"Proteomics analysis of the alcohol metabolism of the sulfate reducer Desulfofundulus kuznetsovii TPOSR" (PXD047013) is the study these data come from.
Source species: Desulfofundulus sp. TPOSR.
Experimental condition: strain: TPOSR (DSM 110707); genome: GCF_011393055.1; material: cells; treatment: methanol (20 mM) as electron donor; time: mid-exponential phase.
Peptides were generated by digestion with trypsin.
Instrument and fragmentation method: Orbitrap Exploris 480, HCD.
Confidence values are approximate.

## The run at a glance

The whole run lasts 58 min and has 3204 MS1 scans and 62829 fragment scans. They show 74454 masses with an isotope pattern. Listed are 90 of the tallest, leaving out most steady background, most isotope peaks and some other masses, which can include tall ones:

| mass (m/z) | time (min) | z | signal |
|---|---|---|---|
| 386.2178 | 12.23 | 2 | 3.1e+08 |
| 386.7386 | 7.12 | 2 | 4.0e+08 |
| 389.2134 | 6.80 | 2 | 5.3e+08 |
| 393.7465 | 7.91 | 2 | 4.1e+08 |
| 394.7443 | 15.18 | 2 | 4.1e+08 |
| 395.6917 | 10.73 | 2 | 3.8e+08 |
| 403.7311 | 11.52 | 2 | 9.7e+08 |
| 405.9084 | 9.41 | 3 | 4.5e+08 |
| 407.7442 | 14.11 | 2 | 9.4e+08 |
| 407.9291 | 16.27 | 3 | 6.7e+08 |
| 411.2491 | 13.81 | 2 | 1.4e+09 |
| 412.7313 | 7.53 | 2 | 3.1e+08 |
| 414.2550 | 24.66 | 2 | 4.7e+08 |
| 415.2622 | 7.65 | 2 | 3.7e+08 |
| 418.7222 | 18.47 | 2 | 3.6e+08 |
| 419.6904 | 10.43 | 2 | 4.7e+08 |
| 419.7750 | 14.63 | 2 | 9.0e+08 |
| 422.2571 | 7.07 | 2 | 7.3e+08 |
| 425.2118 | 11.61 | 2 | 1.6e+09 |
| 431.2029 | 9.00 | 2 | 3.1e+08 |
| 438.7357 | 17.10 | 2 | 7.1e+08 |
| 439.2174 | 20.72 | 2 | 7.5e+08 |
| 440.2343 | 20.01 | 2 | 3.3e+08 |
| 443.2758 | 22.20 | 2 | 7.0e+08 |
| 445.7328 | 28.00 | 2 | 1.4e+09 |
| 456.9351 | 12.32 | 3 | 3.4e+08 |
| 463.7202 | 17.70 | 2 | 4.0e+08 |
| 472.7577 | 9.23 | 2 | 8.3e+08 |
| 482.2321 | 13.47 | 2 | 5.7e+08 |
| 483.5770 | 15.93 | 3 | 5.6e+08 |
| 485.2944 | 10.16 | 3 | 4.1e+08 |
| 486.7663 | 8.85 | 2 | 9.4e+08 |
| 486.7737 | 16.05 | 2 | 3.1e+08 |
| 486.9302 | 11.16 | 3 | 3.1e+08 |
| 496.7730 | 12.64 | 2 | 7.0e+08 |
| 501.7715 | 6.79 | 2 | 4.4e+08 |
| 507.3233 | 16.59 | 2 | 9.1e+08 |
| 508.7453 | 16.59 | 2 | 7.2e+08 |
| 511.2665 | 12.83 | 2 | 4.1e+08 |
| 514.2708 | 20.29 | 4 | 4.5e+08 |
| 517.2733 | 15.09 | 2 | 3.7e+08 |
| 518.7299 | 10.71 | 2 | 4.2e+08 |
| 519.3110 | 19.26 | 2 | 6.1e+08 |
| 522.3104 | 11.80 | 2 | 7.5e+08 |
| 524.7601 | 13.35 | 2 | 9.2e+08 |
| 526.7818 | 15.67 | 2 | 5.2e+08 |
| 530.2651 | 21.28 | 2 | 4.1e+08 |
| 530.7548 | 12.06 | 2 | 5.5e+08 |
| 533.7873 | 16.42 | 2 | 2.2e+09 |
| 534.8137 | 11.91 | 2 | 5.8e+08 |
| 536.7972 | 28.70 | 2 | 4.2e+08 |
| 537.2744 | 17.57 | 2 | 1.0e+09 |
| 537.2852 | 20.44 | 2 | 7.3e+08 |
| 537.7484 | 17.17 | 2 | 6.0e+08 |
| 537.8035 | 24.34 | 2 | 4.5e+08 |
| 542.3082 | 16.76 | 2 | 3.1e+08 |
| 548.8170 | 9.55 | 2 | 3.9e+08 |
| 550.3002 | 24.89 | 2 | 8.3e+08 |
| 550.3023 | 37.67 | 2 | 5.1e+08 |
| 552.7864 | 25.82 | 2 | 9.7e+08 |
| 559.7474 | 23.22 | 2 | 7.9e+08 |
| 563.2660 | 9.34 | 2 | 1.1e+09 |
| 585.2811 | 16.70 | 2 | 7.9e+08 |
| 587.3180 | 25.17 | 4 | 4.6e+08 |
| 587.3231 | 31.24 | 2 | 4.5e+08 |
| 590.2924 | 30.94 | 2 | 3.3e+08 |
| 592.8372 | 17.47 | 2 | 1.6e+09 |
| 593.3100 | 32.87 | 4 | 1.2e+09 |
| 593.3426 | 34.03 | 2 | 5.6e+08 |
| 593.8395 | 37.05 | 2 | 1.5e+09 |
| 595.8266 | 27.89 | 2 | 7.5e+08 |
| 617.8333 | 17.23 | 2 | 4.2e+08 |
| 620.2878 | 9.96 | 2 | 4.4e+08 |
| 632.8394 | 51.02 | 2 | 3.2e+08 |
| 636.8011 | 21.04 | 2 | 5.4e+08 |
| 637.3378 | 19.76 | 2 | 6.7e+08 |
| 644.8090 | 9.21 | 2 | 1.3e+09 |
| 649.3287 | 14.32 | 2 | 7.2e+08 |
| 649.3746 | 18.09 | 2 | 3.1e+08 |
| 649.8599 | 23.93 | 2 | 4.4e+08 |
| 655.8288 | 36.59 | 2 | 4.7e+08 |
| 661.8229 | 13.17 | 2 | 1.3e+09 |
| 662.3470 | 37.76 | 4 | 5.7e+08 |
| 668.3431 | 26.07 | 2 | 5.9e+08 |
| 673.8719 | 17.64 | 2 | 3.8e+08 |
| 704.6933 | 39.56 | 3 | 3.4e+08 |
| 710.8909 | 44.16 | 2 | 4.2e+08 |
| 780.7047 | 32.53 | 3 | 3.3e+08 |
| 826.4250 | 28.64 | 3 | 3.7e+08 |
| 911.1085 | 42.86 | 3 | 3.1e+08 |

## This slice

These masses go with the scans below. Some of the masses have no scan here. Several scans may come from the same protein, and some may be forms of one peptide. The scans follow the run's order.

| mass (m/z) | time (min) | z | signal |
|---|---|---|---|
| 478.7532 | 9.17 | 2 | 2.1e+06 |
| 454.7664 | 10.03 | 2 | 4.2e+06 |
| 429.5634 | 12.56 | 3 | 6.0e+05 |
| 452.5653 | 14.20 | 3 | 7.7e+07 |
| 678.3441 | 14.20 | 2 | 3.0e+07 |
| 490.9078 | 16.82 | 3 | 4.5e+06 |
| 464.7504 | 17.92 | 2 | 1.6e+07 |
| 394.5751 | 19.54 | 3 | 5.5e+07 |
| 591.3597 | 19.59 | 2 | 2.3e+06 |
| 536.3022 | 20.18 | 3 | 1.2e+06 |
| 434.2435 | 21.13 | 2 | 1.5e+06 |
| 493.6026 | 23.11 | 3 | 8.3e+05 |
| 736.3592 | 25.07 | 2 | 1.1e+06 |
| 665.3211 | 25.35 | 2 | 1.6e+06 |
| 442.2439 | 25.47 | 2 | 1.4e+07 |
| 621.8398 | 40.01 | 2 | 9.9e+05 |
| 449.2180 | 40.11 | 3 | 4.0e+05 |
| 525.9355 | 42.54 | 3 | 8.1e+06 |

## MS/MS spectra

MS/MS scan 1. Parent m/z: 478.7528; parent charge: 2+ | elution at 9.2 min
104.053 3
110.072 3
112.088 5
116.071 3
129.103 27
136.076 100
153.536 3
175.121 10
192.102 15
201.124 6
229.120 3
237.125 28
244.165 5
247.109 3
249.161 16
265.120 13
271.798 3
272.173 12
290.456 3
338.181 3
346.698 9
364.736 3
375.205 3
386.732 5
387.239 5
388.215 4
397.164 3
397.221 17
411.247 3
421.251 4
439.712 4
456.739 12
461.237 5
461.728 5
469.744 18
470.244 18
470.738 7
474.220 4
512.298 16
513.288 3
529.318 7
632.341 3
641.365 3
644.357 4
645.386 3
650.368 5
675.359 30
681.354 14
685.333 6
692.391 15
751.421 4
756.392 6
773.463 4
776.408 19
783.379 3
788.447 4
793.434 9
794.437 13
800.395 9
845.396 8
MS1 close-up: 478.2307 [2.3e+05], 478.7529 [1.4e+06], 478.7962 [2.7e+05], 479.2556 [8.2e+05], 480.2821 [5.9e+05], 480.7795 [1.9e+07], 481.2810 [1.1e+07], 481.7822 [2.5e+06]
Possible peptides:
1) YTYTRPR: 0.98
Fragment assignments:
* 112.088 = imm R-NH3
* 136.076 = imm Y
* 175.121 = y1
* 237.125 = a2
* 247.109 = b2-H2O
* 265.120 = b2
* 272.173 = y2
* 338.181 = y5-NH3++
* 346.698 = y5++
* 388.215 = y6-H2O++
* 397.221 = y6++
* 411.247 = y3-NH3
* 469.744 = prec-H2O++
* 470.244 = prec-NH3++
* 512.298 = y4-NH3
* 529.318 = y4
* 675.359 = y5-NH3
* 685.333 = b5
* 692.391 = y5
* 776.408 = y6-NH3
* 793.434 = y6

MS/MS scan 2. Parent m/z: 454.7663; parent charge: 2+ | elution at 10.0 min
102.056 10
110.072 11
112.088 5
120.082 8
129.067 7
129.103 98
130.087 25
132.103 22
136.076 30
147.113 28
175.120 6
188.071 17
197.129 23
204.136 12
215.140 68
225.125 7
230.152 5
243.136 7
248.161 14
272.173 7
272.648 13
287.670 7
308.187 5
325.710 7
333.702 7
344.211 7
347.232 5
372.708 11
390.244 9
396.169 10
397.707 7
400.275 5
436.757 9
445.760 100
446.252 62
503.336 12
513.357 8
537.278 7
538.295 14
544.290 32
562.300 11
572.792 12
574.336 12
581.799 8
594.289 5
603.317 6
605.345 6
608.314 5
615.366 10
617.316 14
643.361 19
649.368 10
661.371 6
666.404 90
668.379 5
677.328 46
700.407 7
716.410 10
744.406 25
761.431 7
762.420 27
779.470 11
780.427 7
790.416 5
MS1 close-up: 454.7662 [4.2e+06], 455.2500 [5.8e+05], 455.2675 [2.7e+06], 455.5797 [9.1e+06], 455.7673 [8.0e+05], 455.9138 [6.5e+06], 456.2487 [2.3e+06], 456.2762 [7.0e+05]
Possible peptides:
1) EIYRVTK: 0.99
Fragment assignments:
* 102.056 = a1
* 112.088 = imm R-NH3
* 129.103 = y1-H2O
* 130.087 = y1-NH3
* 136.076 = imm Y
* 147.113 = y1
* 215.140 = a2
* 225.125 = b2-H2O
* 230.152 = y2-H2O
* 243.136 = b2
* 248.161 = y2
* 272.648 = b4-H2O++
* 333.702 = y5++
* 347.232 = y3
* 372.708 = b6-H2O++
* 390.244 = y6++
* 445.760 = prec-H2O++
* 446.252 = prec-NH3++
* 503.336 = y4
* 544.290 = b4-H2O
* 562.300 = b4
* 643.361 = b5-H2O
* 649.368 = y5-NH3
* 661.371 = b5
* 666.404 = y5
* 744.406 = b6-H2O
* 762.420 = b6

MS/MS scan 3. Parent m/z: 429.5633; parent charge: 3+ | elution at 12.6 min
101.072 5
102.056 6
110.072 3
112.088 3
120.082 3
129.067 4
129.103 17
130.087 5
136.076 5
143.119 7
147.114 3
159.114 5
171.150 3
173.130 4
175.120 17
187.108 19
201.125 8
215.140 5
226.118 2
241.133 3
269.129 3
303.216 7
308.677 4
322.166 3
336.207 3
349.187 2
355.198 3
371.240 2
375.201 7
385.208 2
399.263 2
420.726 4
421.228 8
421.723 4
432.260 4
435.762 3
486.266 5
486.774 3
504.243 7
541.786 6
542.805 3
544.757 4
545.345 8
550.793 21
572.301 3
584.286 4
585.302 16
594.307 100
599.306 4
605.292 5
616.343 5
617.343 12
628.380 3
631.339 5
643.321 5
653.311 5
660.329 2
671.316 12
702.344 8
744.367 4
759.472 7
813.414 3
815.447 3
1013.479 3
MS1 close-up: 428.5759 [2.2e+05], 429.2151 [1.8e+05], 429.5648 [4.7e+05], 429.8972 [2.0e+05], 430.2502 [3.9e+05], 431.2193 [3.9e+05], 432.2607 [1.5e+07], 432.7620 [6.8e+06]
Possible peptides:
1) VSERLPTEAER: 0.99
Fragment assignments:
* 102.056 = imm E
* 112.088 = imm R-NH3
* 159.114 = a2
* 175.120 = y1
* 187.108 = b2
* 375.201 = y3
* 486.266 = y8++
* 504.243 = y4
* 541.786 = y9-H2O++
* 550.793 = y9++
* 585.302 = y10-H2O++
* 594.307 = y10++
* 605.292 = y5
* 702.344 = y6

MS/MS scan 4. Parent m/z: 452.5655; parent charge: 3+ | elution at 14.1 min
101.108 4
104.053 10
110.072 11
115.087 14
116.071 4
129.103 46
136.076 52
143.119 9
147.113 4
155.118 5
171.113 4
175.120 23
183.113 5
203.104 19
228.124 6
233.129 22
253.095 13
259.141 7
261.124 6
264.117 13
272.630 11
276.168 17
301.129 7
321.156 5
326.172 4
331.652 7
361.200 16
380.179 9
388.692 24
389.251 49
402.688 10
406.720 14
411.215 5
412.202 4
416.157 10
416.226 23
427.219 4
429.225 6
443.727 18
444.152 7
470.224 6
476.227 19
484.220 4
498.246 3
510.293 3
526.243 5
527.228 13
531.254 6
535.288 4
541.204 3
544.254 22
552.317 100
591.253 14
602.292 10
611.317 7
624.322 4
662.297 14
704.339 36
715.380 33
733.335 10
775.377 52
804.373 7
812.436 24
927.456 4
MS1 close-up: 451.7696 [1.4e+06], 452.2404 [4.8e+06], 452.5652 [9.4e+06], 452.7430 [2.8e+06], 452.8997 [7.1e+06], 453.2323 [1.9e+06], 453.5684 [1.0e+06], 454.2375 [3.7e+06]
Possible peptides:
1) KYHDPYYLTR: 0.99
Fragment assignments:
* 101.108 = a1
* 110.072 = imm H
* 136.076 = imm Y
* 175.120 = y1
* 233.129 = internal PY-CO
* 253.095 = internal HD
* 259.141 = y2-NH3
* 261.124 = internal PY
* 264.117 = b4-NH3++
* 272.630 = b4++
* 276.168 = y2
* 301.129 = internal YH
* 321.156 = b5++
* 389.251 = y3
* 402.688 = b6++
* 406.720 = y6++
* 411.215 = b3-H2O
* 412.202 = b3-NH3
* 416.157 = internal YHD
* 429.225 = b3
* 484.220 = b7++
* 526.243 = b4-H2O
* 527.228 = b4-NH3
* 535.288 = y4-NH3
* 544.254 = b4
* 552.317 = y4
* 715.380 = y5
* 804.373 = b6
* 812.436 = y6
* 927.456 = y7

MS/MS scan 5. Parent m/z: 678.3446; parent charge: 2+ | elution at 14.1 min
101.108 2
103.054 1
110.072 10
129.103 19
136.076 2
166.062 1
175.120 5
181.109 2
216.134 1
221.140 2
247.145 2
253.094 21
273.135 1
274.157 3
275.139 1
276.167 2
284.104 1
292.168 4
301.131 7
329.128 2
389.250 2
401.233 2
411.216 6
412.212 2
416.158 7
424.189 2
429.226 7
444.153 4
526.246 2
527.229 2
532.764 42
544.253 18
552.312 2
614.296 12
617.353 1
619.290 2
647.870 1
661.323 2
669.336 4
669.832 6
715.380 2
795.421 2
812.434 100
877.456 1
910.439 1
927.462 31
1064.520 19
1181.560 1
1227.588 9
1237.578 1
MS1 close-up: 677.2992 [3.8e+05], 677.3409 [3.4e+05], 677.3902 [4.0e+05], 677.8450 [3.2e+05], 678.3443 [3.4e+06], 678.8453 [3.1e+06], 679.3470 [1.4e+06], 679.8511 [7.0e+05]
Same neutral mass as scan 4, in a different charge state and at about the same time. Recurring here: that scan's b4, y1, y2, y3, y4, y5, y6 and y7.
Possible peptides:
1) KYHDPYYLTR: 0.99
Fragment assignments:
* 101.108 = a1
* 110.072 = imm H
* 136.076 = imm Y
* 175.120 = y1
* 253.094 = internal HD
* 273.135 = internal YH-CO
* 274.157 = b2-H2O
* 275.139 = b2-NH3
* 276.167 = y2
* 292.168 = b2
* 301.131 = internal YH
* 389.250 = y3
* 401.233 = a3
* 411.216 = b3-H2O
* 416.158 = internal YHD
* 424.189 = internal PYY
* 429.226 = b3
* 526.246 = b4-H2O
* 527.229 = b4-NH3
* 532.764 = y8++
* 544.253 = b4
* 552.312 = y4
* 614.296 = y9++
* 669.336 = prec-H2O++
* 669.832 = prec-NH3++
* 715.380 = y5
* 812.434 = y6
* 910.439 = y7-NH3
* 927.462 = y7
* 1064.520 = y8
* 1181.560 = b9
* 1227.588 = y9

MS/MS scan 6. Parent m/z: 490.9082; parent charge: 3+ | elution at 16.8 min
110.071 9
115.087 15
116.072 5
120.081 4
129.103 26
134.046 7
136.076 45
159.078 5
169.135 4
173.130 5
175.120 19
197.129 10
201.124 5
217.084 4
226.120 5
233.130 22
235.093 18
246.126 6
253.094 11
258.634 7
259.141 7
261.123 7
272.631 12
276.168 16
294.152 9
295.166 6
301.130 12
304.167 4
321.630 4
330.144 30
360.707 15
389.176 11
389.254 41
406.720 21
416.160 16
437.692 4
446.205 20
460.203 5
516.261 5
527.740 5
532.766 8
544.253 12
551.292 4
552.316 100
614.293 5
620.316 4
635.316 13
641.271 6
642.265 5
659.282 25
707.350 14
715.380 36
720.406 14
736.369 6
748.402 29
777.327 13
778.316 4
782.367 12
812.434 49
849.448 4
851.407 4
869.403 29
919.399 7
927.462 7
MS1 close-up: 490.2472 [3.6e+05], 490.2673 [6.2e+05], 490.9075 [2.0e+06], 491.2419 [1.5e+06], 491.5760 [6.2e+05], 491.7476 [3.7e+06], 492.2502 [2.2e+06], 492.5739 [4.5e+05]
Compared with scan 4, the neutral mass is about 115.03 Da heavier. The peaks in common include scan 4's y1, y2, y3, y4, y5, y6, y6++ and y7. Moved by the same mass, divided by the ion's charge: that scan's b3 to 544.253 (b4 here), b4 to 659.282 (b5 here), b4++ to 330.144 (b5++ here), b6 to 919.399 (b7 here), b6++ to 460.203 (b7++ here).
Possible peptides:
1) DKYHDPYYLTR: 0.99
Fragment assignments:
* 110.071 = imm H
* 136.076 = imm Y
* 175.120 = y1
* 226.120 = b2-H2O
* 233.130 = internal PY-CO
* 253.094 = internal HD
* 259.141 = y2-NH3
* 261.123 = internal PY
* 272.631 = b4++
* 276.168 = y2
* 301.130 = internal YH
* 321.630 = b5-NH3++
* 330.144 = b5++
* 389.254 = y3
* 406.720 = y6++
* 416.160 = internal YHD
* 460.203 = b7++
* 516.261 = a4
* 532.766 = y8++
* 544.253 = b4
* 552.316 = y4
* 614.293 = y9++
* 641.271 = b5-H2O
* 659.282 = b5
* 715.380 = y5
* 812.434 = y6
* 919.399 = b7
* 927.462 = y7

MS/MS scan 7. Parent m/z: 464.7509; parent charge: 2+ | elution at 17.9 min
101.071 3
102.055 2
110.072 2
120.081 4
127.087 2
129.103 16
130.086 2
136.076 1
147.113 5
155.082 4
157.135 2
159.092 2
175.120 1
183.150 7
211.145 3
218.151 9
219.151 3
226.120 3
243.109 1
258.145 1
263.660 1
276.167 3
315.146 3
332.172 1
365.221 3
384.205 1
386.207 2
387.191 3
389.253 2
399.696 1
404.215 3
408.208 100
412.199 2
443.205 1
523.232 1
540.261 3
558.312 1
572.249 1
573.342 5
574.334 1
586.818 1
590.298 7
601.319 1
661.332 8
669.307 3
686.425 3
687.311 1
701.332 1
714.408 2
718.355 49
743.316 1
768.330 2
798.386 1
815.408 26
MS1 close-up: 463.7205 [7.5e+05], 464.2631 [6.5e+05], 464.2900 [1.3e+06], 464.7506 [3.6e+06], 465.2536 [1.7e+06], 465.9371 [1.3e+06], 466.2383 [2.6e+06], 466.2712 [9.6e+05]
Possible peptides:
1) LPGAWQEK: 0.99
Fragment assignments:
* 101.071 = imm Q
* 102.055 = imm E
* 127.087 = internal PG-CO
* 129.103 = y1-H2O
* 130.086 = y1-NH3
* 147.113 = y1
* 155.082 = internal PG
* 159.092 = imm W
* 183.150 = a2
* 211.145 = b2
* 226.120 = internal PGA
* 258.145 = y2-H2O
* 315.146 = internal WQ
* 386.207 = y3-H2O
* 387.191 = y3-NH3
* 399.696 = y7-NH3++
* 404.215 = y3
* 408.208 = y7++
* 412.199 = internal PGAW
* 443.205 = internal GAWQ
* 540.261 = internal PGAWQ
* 590.298 = y4
* 661.332 = y5
* 701.332 = y6-NH3
* 718.355 = y6
* 798.386 = y7-NH3
* 815.408 = y7

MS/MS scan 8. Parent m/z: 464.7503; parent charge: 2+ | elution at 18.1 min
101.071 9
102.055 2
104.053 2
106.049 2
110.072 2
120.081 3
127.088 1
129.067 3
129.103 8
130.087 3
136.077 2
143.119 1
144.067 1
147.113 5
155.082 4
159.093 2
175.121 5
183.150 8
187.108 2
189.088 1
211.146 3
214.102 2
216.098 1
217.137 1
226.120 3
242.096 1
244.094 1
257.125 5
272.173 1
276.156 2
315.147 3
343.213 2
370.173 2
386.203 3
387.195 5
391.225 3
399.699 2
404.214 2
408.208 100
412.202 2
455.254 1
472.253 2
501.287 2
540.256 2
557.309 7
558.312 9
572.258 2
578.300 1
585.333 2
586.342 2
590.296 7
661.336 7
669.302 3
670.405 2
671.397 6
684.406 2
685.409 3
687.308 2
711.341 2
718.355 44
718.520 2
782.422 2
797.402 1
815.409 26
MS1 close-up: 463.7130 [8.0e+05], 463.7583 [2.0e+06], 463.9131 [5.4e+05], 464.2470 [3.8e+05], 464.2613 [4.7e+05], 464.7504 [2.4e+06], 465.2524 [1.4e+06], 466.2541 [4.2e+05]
Same precursor as scan 7 and at about the same time. Recurring here: scan 7's b2, y1, y3, y4, y5, y6, y7 and y7++.
Possible peptides:
1) LPGAWQEK: 0.99
Fragment assignments:
* 101.071 = imm Q
* 102.055 = imm E
* 127.088 = internal PG-CO
* 129.067 = internal GA
* 129.103 = y1-H2O
* 130.087 = y1-NH3
* 147.113 = y1
* 155.082 = internal PG
* 159.093 = imm W
* 183.150 = a2
* 211.146 = b2
* 226.120 = internal PGA
* 276.156 = y2
* 315.147 = internal WQ
* 386.203 = y3-H2O
* 399.699 = y7-NH3++
* 404.214 = y3
* 408.208 = y7++
* 412.202 = internal PGAW
* 540.256 = internal PGAWQ
* 590.296 = y4
* 661.336 = y5
* 669.302 = internal PGAWQE
* 718.355 = y6
* 797.402 = y7-H2O
* 815.409 = y7

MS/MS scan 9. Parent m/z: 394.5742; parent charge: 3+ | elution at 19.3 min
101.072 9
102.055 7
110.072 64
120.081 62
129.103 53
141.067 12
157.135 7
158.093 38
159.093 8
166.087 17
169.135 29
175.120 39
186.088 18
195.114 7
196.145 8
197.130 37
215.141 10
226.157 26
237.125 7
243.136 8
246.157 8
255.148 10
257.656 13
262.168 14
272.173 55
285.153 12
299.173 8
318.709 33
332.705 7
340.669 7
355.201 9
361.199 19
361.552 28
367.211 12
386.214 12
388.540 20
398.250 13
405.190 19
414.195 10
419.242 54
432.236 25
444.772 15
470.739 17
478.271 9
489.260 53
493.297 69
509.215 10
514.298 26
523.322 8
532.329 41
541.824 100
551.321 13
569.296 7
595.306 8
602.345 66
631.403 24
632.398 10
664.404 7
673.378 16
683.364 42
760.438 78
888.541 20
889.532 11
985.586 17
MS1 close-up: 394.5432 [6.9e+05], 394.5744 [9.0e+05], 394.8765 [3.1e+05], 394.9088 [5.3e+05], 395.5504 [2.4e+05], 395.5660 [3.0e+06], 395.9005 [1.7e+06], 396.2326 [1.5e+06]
Possible peptides:
1) VPPKEVLFPR: 0.99
Fragment assignments:
* 102.055 = imm E
* 120.081 = imm F
* 158.093 = y1-NH3
* 169.135 = a2
* 175.120 = y1
* 195.114 = internal PP
* 197.130 = b2
* 226.157 = internal PK
* 255.148 = y2-NH3
* 272.173 = y2
* 355.201 = internal PKE
* 361.552 = y9+++
* 419.242 = y3
* 444.772 = y7++
* 493.297 = y8++
* 523.322 = a5
* 532.329 = y4
* 541.824 = y9++
* 551.321 = b5
* 664.404 = internal PPKEVL
* 760.438 = y6
* 888.541 = y7
* 985.586 = y8

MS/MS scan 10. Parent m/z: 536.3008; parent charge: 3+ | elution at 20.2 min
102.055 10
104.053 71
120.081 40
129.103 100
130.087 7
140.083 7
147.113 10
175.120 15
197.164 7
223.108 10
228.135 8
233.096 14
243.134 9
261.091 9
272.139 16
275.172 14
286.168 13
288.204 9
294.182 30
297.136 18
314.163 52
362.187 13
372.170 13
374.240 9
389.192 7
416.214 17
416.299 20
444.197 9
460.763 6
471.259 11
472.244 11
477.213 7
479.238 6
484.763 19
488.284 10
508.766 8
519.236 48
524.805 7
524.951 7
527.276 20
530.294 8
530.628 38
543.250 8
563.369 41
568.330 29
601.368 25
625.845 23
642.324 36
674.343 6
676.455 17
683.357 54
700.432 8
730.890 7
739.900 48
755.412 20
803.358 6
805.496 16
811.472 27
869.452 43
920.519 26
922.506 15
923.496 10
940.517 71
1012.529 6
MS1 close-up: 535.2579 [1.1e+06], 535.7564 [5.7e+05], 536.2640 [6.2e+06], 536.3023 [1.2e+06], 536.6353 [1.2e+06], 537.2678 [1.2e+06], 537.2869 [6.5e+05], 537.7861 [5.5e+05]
Possible peptides:
1) KLDDSKDELFKLR: 0.99
Fragment assignments:
* 102.055 = imm E
* 120.081 = imm F
* 175.120 = y1
* 288.204 = y2
* 416.299 = y3
* 460.763 = y7++
* 472.244 = b4
* 524.805 = y8++
* 530.294 = prec-H2O+++
* 530.628 = prec-NH3+++
* 563.369 = y4
* 568.330 = y9++
* 625.845 = y10++
* 674.343 = y11-H2O++
* 676.455 = y5
* 683.357 = y11++
* 730.890 = y12-H2O++
* 739.900 = y12++
* 805.496 = y6
* 920.519 = y7

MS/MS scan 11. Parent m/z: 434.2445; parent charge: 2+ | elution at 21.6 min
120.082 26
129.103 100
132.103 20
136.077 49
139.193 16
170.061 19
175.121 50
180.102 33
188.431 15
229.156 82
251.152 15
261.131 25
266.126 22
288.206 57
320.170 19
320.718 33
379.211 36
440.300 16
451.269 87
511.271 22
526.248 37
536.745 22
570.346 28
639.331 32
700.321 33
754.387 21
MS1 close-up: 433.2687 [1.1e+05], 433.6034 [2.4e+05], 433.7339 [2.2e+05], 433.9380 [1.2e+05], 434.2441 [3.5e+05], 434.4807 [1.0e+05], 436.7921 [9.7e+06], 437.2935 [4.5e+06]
Possible peptides: no confident match

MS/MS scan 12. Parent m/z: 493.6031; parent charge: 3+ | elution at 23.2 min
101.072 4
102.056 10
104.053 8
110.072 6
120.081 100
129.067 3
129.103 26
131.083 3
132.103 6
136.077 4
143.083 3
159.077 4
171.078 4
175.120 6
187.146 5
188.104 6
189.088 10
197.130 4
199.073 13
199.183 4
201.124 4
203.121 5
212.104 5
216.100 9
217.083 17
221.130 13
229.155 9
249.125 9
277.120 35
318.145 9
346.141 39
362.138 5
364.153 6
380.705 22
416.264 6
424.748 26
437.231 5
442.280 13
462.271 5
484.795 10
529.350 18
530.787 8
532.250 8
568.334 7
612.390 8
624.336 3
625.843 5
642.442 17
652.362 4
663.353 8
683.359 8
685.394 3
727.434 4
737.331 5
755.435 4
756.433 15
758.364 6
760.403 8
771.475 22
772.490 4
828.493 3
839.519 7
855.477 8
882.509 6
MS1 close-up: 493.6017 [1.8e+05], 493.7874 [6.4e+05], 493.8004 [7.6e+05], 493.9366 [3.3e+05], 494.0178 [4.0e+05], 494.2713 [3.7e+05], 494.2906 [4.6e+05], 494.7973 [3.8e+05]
Compared with scan 10, the neutral mass is about 128.09 Da lighter. Recurring here: scan 10's y1, y9++, y10++ and y11++.
Possible peptides:
1) LDDSKDELFKLR: 0.90
Fragment assignments:
* 102.056 = imm E
* 120.081 = imm F
* 175.120 = y1
* 201.124 = a2
* 532.250 = b9++
* 568.334 = y9++
* 625.843 = y10++
* 683.359 = y11++

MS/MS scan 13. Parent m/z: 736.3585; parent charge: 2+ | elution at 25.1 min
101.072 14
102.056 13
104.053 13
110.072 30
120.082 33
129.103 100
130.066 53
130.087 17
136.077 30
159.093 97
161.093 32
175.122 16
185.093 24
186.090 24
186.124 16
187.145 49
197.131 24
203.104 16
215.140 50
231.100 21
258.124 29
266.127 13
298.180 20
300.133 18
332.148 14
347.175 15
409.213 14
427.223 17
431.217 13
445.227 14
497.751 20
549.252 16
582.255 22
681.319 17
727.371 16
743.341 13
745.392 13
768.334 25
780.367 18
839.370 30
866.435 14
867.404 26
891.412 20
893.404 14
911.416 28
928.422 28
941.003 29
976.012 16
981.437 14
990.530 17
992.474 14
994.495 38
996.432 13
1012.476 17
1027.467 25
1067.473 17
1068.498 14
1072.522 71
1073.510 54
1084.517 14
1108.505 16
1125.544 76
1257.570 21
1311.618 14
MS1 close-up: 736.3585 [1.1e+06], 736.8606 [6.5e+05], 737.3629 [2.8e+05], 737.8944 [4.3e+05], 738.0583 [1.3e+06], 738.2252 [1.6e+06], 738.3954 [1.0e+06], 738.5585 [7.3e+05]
Possible peptides:
1) ITTEVGQHQMWAA: 0.99
Fragment assignments:
* 101.072 = imm Q
* 102.056 = imm E
* 104.053 = imm M
* 110.072 = imm H
* 159.093 = imm W
* 161.093 = y2
* 187.145 = a2
* 197.131 = b2-H2O
* 215.140 = b2
* 298.180 = b3-H2O
* 332.148 = internal TTE
* 347.175 = y3
* 427.223 = b4-H2O
* 431.217 = internal TTEV
* 445.227 = b4
* 497.751 = b9++
* 743.341 = y6
* 866.435 = b8
* 928.422 = y8
* 994.495 = b9
* 1027.467 = y9
* 1108.505 = b10-NH3
* 1125.544 = b10
* 1257.570 = y11
* 1311.618 = b11

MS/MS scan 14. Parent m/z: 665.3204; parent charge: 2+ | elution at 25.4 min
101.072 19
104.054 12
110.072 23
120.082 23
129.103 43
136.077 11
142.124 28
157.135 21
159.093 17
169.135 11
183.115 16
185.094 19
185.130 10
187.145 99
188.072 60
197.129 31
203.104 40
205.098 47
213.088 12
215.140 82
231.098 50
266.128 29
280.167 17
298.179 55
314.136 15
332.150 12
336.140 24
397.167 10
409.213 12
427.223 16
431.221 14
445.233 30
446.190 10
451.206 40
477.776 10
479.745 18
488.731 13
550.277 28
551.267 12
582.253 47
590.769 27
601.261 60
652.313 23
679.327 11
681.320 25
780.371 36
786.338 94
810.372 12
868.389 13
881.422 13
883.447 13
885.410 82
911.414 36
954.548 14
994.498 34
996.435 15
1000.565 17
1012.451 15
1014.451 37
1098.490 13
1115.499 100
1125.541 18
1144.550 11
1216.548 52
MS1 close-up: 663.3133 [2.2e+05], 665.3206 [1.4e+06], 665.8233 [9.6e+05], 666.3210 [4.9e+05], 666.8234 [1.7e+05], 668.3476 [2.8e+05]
Compared with scan 13, the neutral mass is about 142.08 Da lighter. Recurring here: scan 13's b2, b4, b9 and b10. Shifted by that mass: scan 13's y3 to 205.098 (y1 here), y6 to 601.261 (y4 here), y8 to 786.338 (y6 here), y9 to 885.410 (y7 here), y11 to 1115.499 (y9 here).
Possible peptides:
1) ITTEVGQHQMW: 0.99
Fragment assignments:
* 101.072 = imm Q
* 104.054 = imm M
* 110.072 = imm H
* 159.093 = imm W
* 185.094 = internal TT-H2O
* 187.145 = a2
* 197.129 = b2-H2O
* 203.104 = internal TT
* 205.098 = y1
* 213.088 = internal TE-H2O
* 215.140 = b2
* 231.098 = internal TE
* 266.128 = internal QH
* 298.179 = b3-H2O
* 314.136 = internal TTE-H2O
* 332.150 = internal TTE
* 336.140 = y2
* 397.167 = internal HQM
* 427.223 = b4-H2O
* 445.233 = b4
* 446.190 = y3-H2O
* 451.206 = internal GQHQ
* 601.261 = y4
* 786.338 = y6
* 868.389 = y7-NH3
* 885.410 = y7
* 994.498 = b9
* 996.435 = y8-H2O
* 1014.451 = y8
* 1115.499 = y9
* 1125.541 = b10
* 1216.548 = y10

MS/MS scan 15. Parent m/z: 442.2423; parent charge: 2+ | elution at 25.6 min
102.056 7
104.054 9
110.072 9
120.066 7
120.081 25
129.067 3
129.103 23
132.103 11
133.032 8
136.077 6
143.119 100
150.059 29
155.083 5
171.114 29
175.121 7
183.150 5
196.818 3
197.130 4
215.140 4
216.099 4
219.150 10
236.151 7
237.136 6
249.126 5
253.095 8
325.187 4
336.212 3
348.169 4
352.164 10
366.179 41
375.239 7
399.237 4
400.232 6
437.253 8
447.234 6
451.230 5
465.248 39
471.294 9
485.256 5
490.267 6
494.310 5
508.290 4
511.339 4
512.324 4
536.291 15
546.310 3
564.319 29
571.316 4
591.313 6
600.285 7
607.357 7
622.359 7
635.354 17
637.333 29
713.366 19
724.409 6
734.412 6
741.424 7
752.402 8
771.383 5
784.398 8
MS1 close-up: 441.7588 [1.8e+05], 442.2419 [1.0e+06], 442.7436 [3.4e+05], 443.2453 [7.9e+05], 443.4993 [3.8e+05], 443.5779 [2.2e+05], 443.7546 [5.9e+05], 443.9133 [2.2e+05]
Possible peptides:
1) AVLDHVVM: 0.99
Fragment assignments:
* 104.054 = imm M
* 110.072 = imm H
* 143.119 = a2
* 150.059 = y1
* 171.114 = b2
* 249.126 = y2
* 352.164 = internal DHV
* 366.179 = internal LDH
* 451.230 = internal DHVV
* 465.248 = internal VLDH
* 485.256 = y4
* 508.290 = a5
* 536.291 = b5
* 600.285 = y5
* 607.357 = a6
* 635.354 = b6
* 713.366 = y6
* 734.412 = b7

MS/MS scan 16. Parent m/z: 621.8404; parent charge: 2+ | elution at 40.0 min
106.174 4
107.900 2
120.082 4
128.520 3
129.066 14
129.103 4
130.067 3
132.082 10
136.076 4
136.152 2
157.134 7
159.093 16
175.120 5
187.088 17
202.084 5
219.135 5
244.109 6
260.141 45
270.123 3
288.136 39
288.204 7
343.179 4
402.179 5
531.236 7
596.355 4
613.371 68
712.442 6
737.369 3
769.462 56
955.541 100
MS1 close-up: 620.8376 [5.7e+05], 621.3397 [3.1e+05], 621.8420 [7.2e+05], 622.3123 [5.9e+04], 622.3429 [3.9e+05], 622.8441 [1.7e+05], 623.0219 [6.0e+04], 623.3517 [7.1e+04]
Possible peptides:
1) TWWGVPVELR: 0.99
Fragment assignments:
* 159.093 = imm W
* 175.120 = y1
* 244.109 = internal WG
* 260.141 = a2
* 270.123 = b2-H2O
* 288.136 = b2
* 288.204 = y2
* 343.179 = internal WGV
* 531.236 = b4
* 613.371 = y5
* 712.442 = y6
* 769.462 = y7
* 955.541 = y8

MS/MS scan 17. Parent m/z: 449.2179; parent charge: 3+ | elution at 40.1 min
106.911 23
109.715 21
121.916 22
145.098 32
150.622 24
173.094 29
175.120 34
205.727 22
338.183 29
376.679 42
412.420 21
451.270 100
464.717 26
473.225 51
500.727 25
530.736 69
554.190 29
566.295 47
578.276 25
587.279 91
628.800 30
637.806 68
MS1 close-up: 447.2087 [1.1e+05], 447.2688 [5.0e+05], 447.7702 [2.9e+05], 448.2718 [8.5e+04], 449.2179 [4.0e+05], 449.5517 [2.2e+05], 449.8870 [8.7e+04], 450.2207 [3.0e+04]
Possible peptides: no reliable match

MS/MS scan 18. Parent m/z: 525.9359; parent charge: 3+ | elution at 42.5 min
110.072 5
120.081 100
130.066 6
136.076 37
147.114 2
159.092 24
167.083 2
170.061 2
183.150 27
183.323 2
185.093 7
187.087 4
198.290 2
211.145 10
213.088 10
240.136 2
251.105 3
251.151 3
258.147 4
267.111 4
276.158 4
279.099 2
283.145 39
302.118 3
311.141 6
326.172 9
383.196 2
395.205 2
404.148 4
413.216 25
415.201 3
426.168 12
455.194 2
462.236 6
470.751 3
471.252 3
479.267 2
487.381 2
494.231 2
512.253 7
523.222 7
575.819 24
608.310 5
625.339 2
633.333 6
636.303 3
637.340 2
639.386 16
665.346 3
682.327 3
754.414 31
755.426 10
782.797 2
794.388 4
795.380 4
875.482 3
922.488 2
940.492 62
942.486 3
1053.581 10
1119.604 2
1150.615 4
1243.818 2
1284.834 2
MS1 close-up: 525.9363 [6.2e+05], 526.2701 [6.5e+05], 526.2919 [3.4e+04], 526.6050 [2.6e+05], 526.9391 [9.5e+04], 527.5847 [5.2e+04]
Possible peptides:
1) FYDPIWDLIHEK: 0.99
Fragment assignments:
* 110.072 = imm H
* 120.081 = imm F
* 136.076 = imm Y
* 147.114 = y1
* 159.092 = imm W
* 183.150 = internal PI-CO
* 185.093 = internal DP-CO
* 211.145 = internal PI
* 213.088 = internal DP
* 251.105 = internal YD-CO
* 251.151 = internal IH
* 258.147 = y2-H2O
* 267.111 = internal HE
* 276.158 = y2
* 279.099 = internal YD
* 283.145 = a2
* 302.118 = internal WD
* 311.141 = b2
* 326.172 = internal DPI
* 395.205 = y3-H2O
* 413.216 = y3
* 415.201 = internal IWD
* 426.168 = b3
* 462.236 = y7-NH3++
* 470.751 = y7++
* 471.252 = y7++ 13C
* 479.267 = internal DLIH
* 512.253 = internal DPIW
* 523.222 = b4
* 575.819 = y9++
* 608.310 = a5
* 625.339 = internal PIWDL
* 633.333 = y10++
* 636.303 = b5
* 639.386 = y5
* 754.414 = y6
* 922.488 = y7-H2O
* 940.492 = y7
* 1053.581 = y8

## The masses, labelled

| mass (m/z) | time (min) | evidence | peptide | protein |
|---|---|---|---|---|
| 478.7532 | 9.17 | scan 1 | YTYTRPR | Acetolactate synthase (A0A1M6E5E3) |
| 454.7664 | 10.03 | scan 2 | EIYRVTK | Acetolactate synthase (A0A1M6E5E3) |
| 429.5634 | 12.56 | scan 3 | VSERLPTEAER | TFIIE alpha subunit (A0A1M6IDX7) |
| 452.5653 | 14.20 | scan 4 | KYHDPYYLTR | 4Fe-4S dicluster domain-containing protein (A0A1M6DMA9) |
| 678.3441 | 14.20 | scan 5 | KYHDPYYLTR | 4Fe-4S dicluster domain-containing protein (A0A1M6DMA9) |
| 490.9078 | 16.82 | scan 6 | DKYHDPYYLTR | 4Fe-4S dicluster domain-containing protein (A0A1M6DMA9) |
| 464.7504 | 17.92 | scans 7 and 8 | LPGAWQEK | Acetolactate synthase (A0A1M6E5E3) |
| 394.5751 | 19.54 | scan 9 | VPPKEVLFPR | 4Fe-4S dicluster domain-containing protein (A0A1M6DMA9) |
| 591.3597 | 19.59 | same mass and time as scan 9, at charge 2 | VPPKEVLFPR | 4Fe-4S dicluster domain-containing protein (A0A1M6DMA9) |
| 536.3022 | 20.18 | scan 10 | KLDDSKDELFKLR | rpmC |
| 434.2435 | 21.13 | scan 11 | unassigned | - |
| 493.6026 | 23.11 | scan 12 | LDDSKDELFKLR | rpmC |
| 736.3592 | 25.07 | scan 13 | ITTEVGQHQMWAA | Acetolactate synthase (A0A1M6E5E3) |
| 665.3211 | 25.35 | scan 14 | ITTEVGQHQMW | Acetolactate synthase (A0A1M6E5E3) |
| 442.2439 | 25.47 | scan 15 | AVLDHVVM | TFIIE alpha subunit (A0A1M6IDX7) |
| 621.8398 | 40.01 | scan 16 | TWWGVPVELR | DNA-directed DNA polymerase (A0A1M6F6J7) |
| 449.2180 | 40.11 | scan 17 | unassigned | - |
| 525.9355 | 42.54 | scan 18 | FYDPIWDLIHEK | 4Fe-4S dicluster domain-containing protein (A0A1M6DMA9) |

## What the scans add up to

- Scans 1, 2, 7, 8, 13 and 14: 5 peptides of Acetolactate synthase (SAMN02745219_01104, A0A1M6E5E3, Desulfofundulus thermosubterraneus). These scans cover residues 335-342, 368-374, 379-391 and 394-400 of its 552 residues.
- Scans 3 and 15: 2 peptides of TFIIE alpha subunit (SAMN02745219_02294, A0A1M6IDX7, Desulfofundulus thermosubterraneus). These scans cover residues 13-23 and 48-55 of its 91 residues.
- Scans 4, 5, 6, 9 and 18: 4 peptides of 4Fe-4S dicluster domain-containing protein (SAMN02745219_00970, A0A1M6DMA9, Desulfofundulus thermosubterraneus). These scans cover residues 52-61, 109-119 and 218-229 of its 341 residues.
- Scans 10 and 12: 2 peptides of Large ribosomal subunit protein uL29 (rpmC, A0A1M6G8I7, Desulfofundulus thermosubterraneus). These scans cover residues 17-29 of its 67 residues.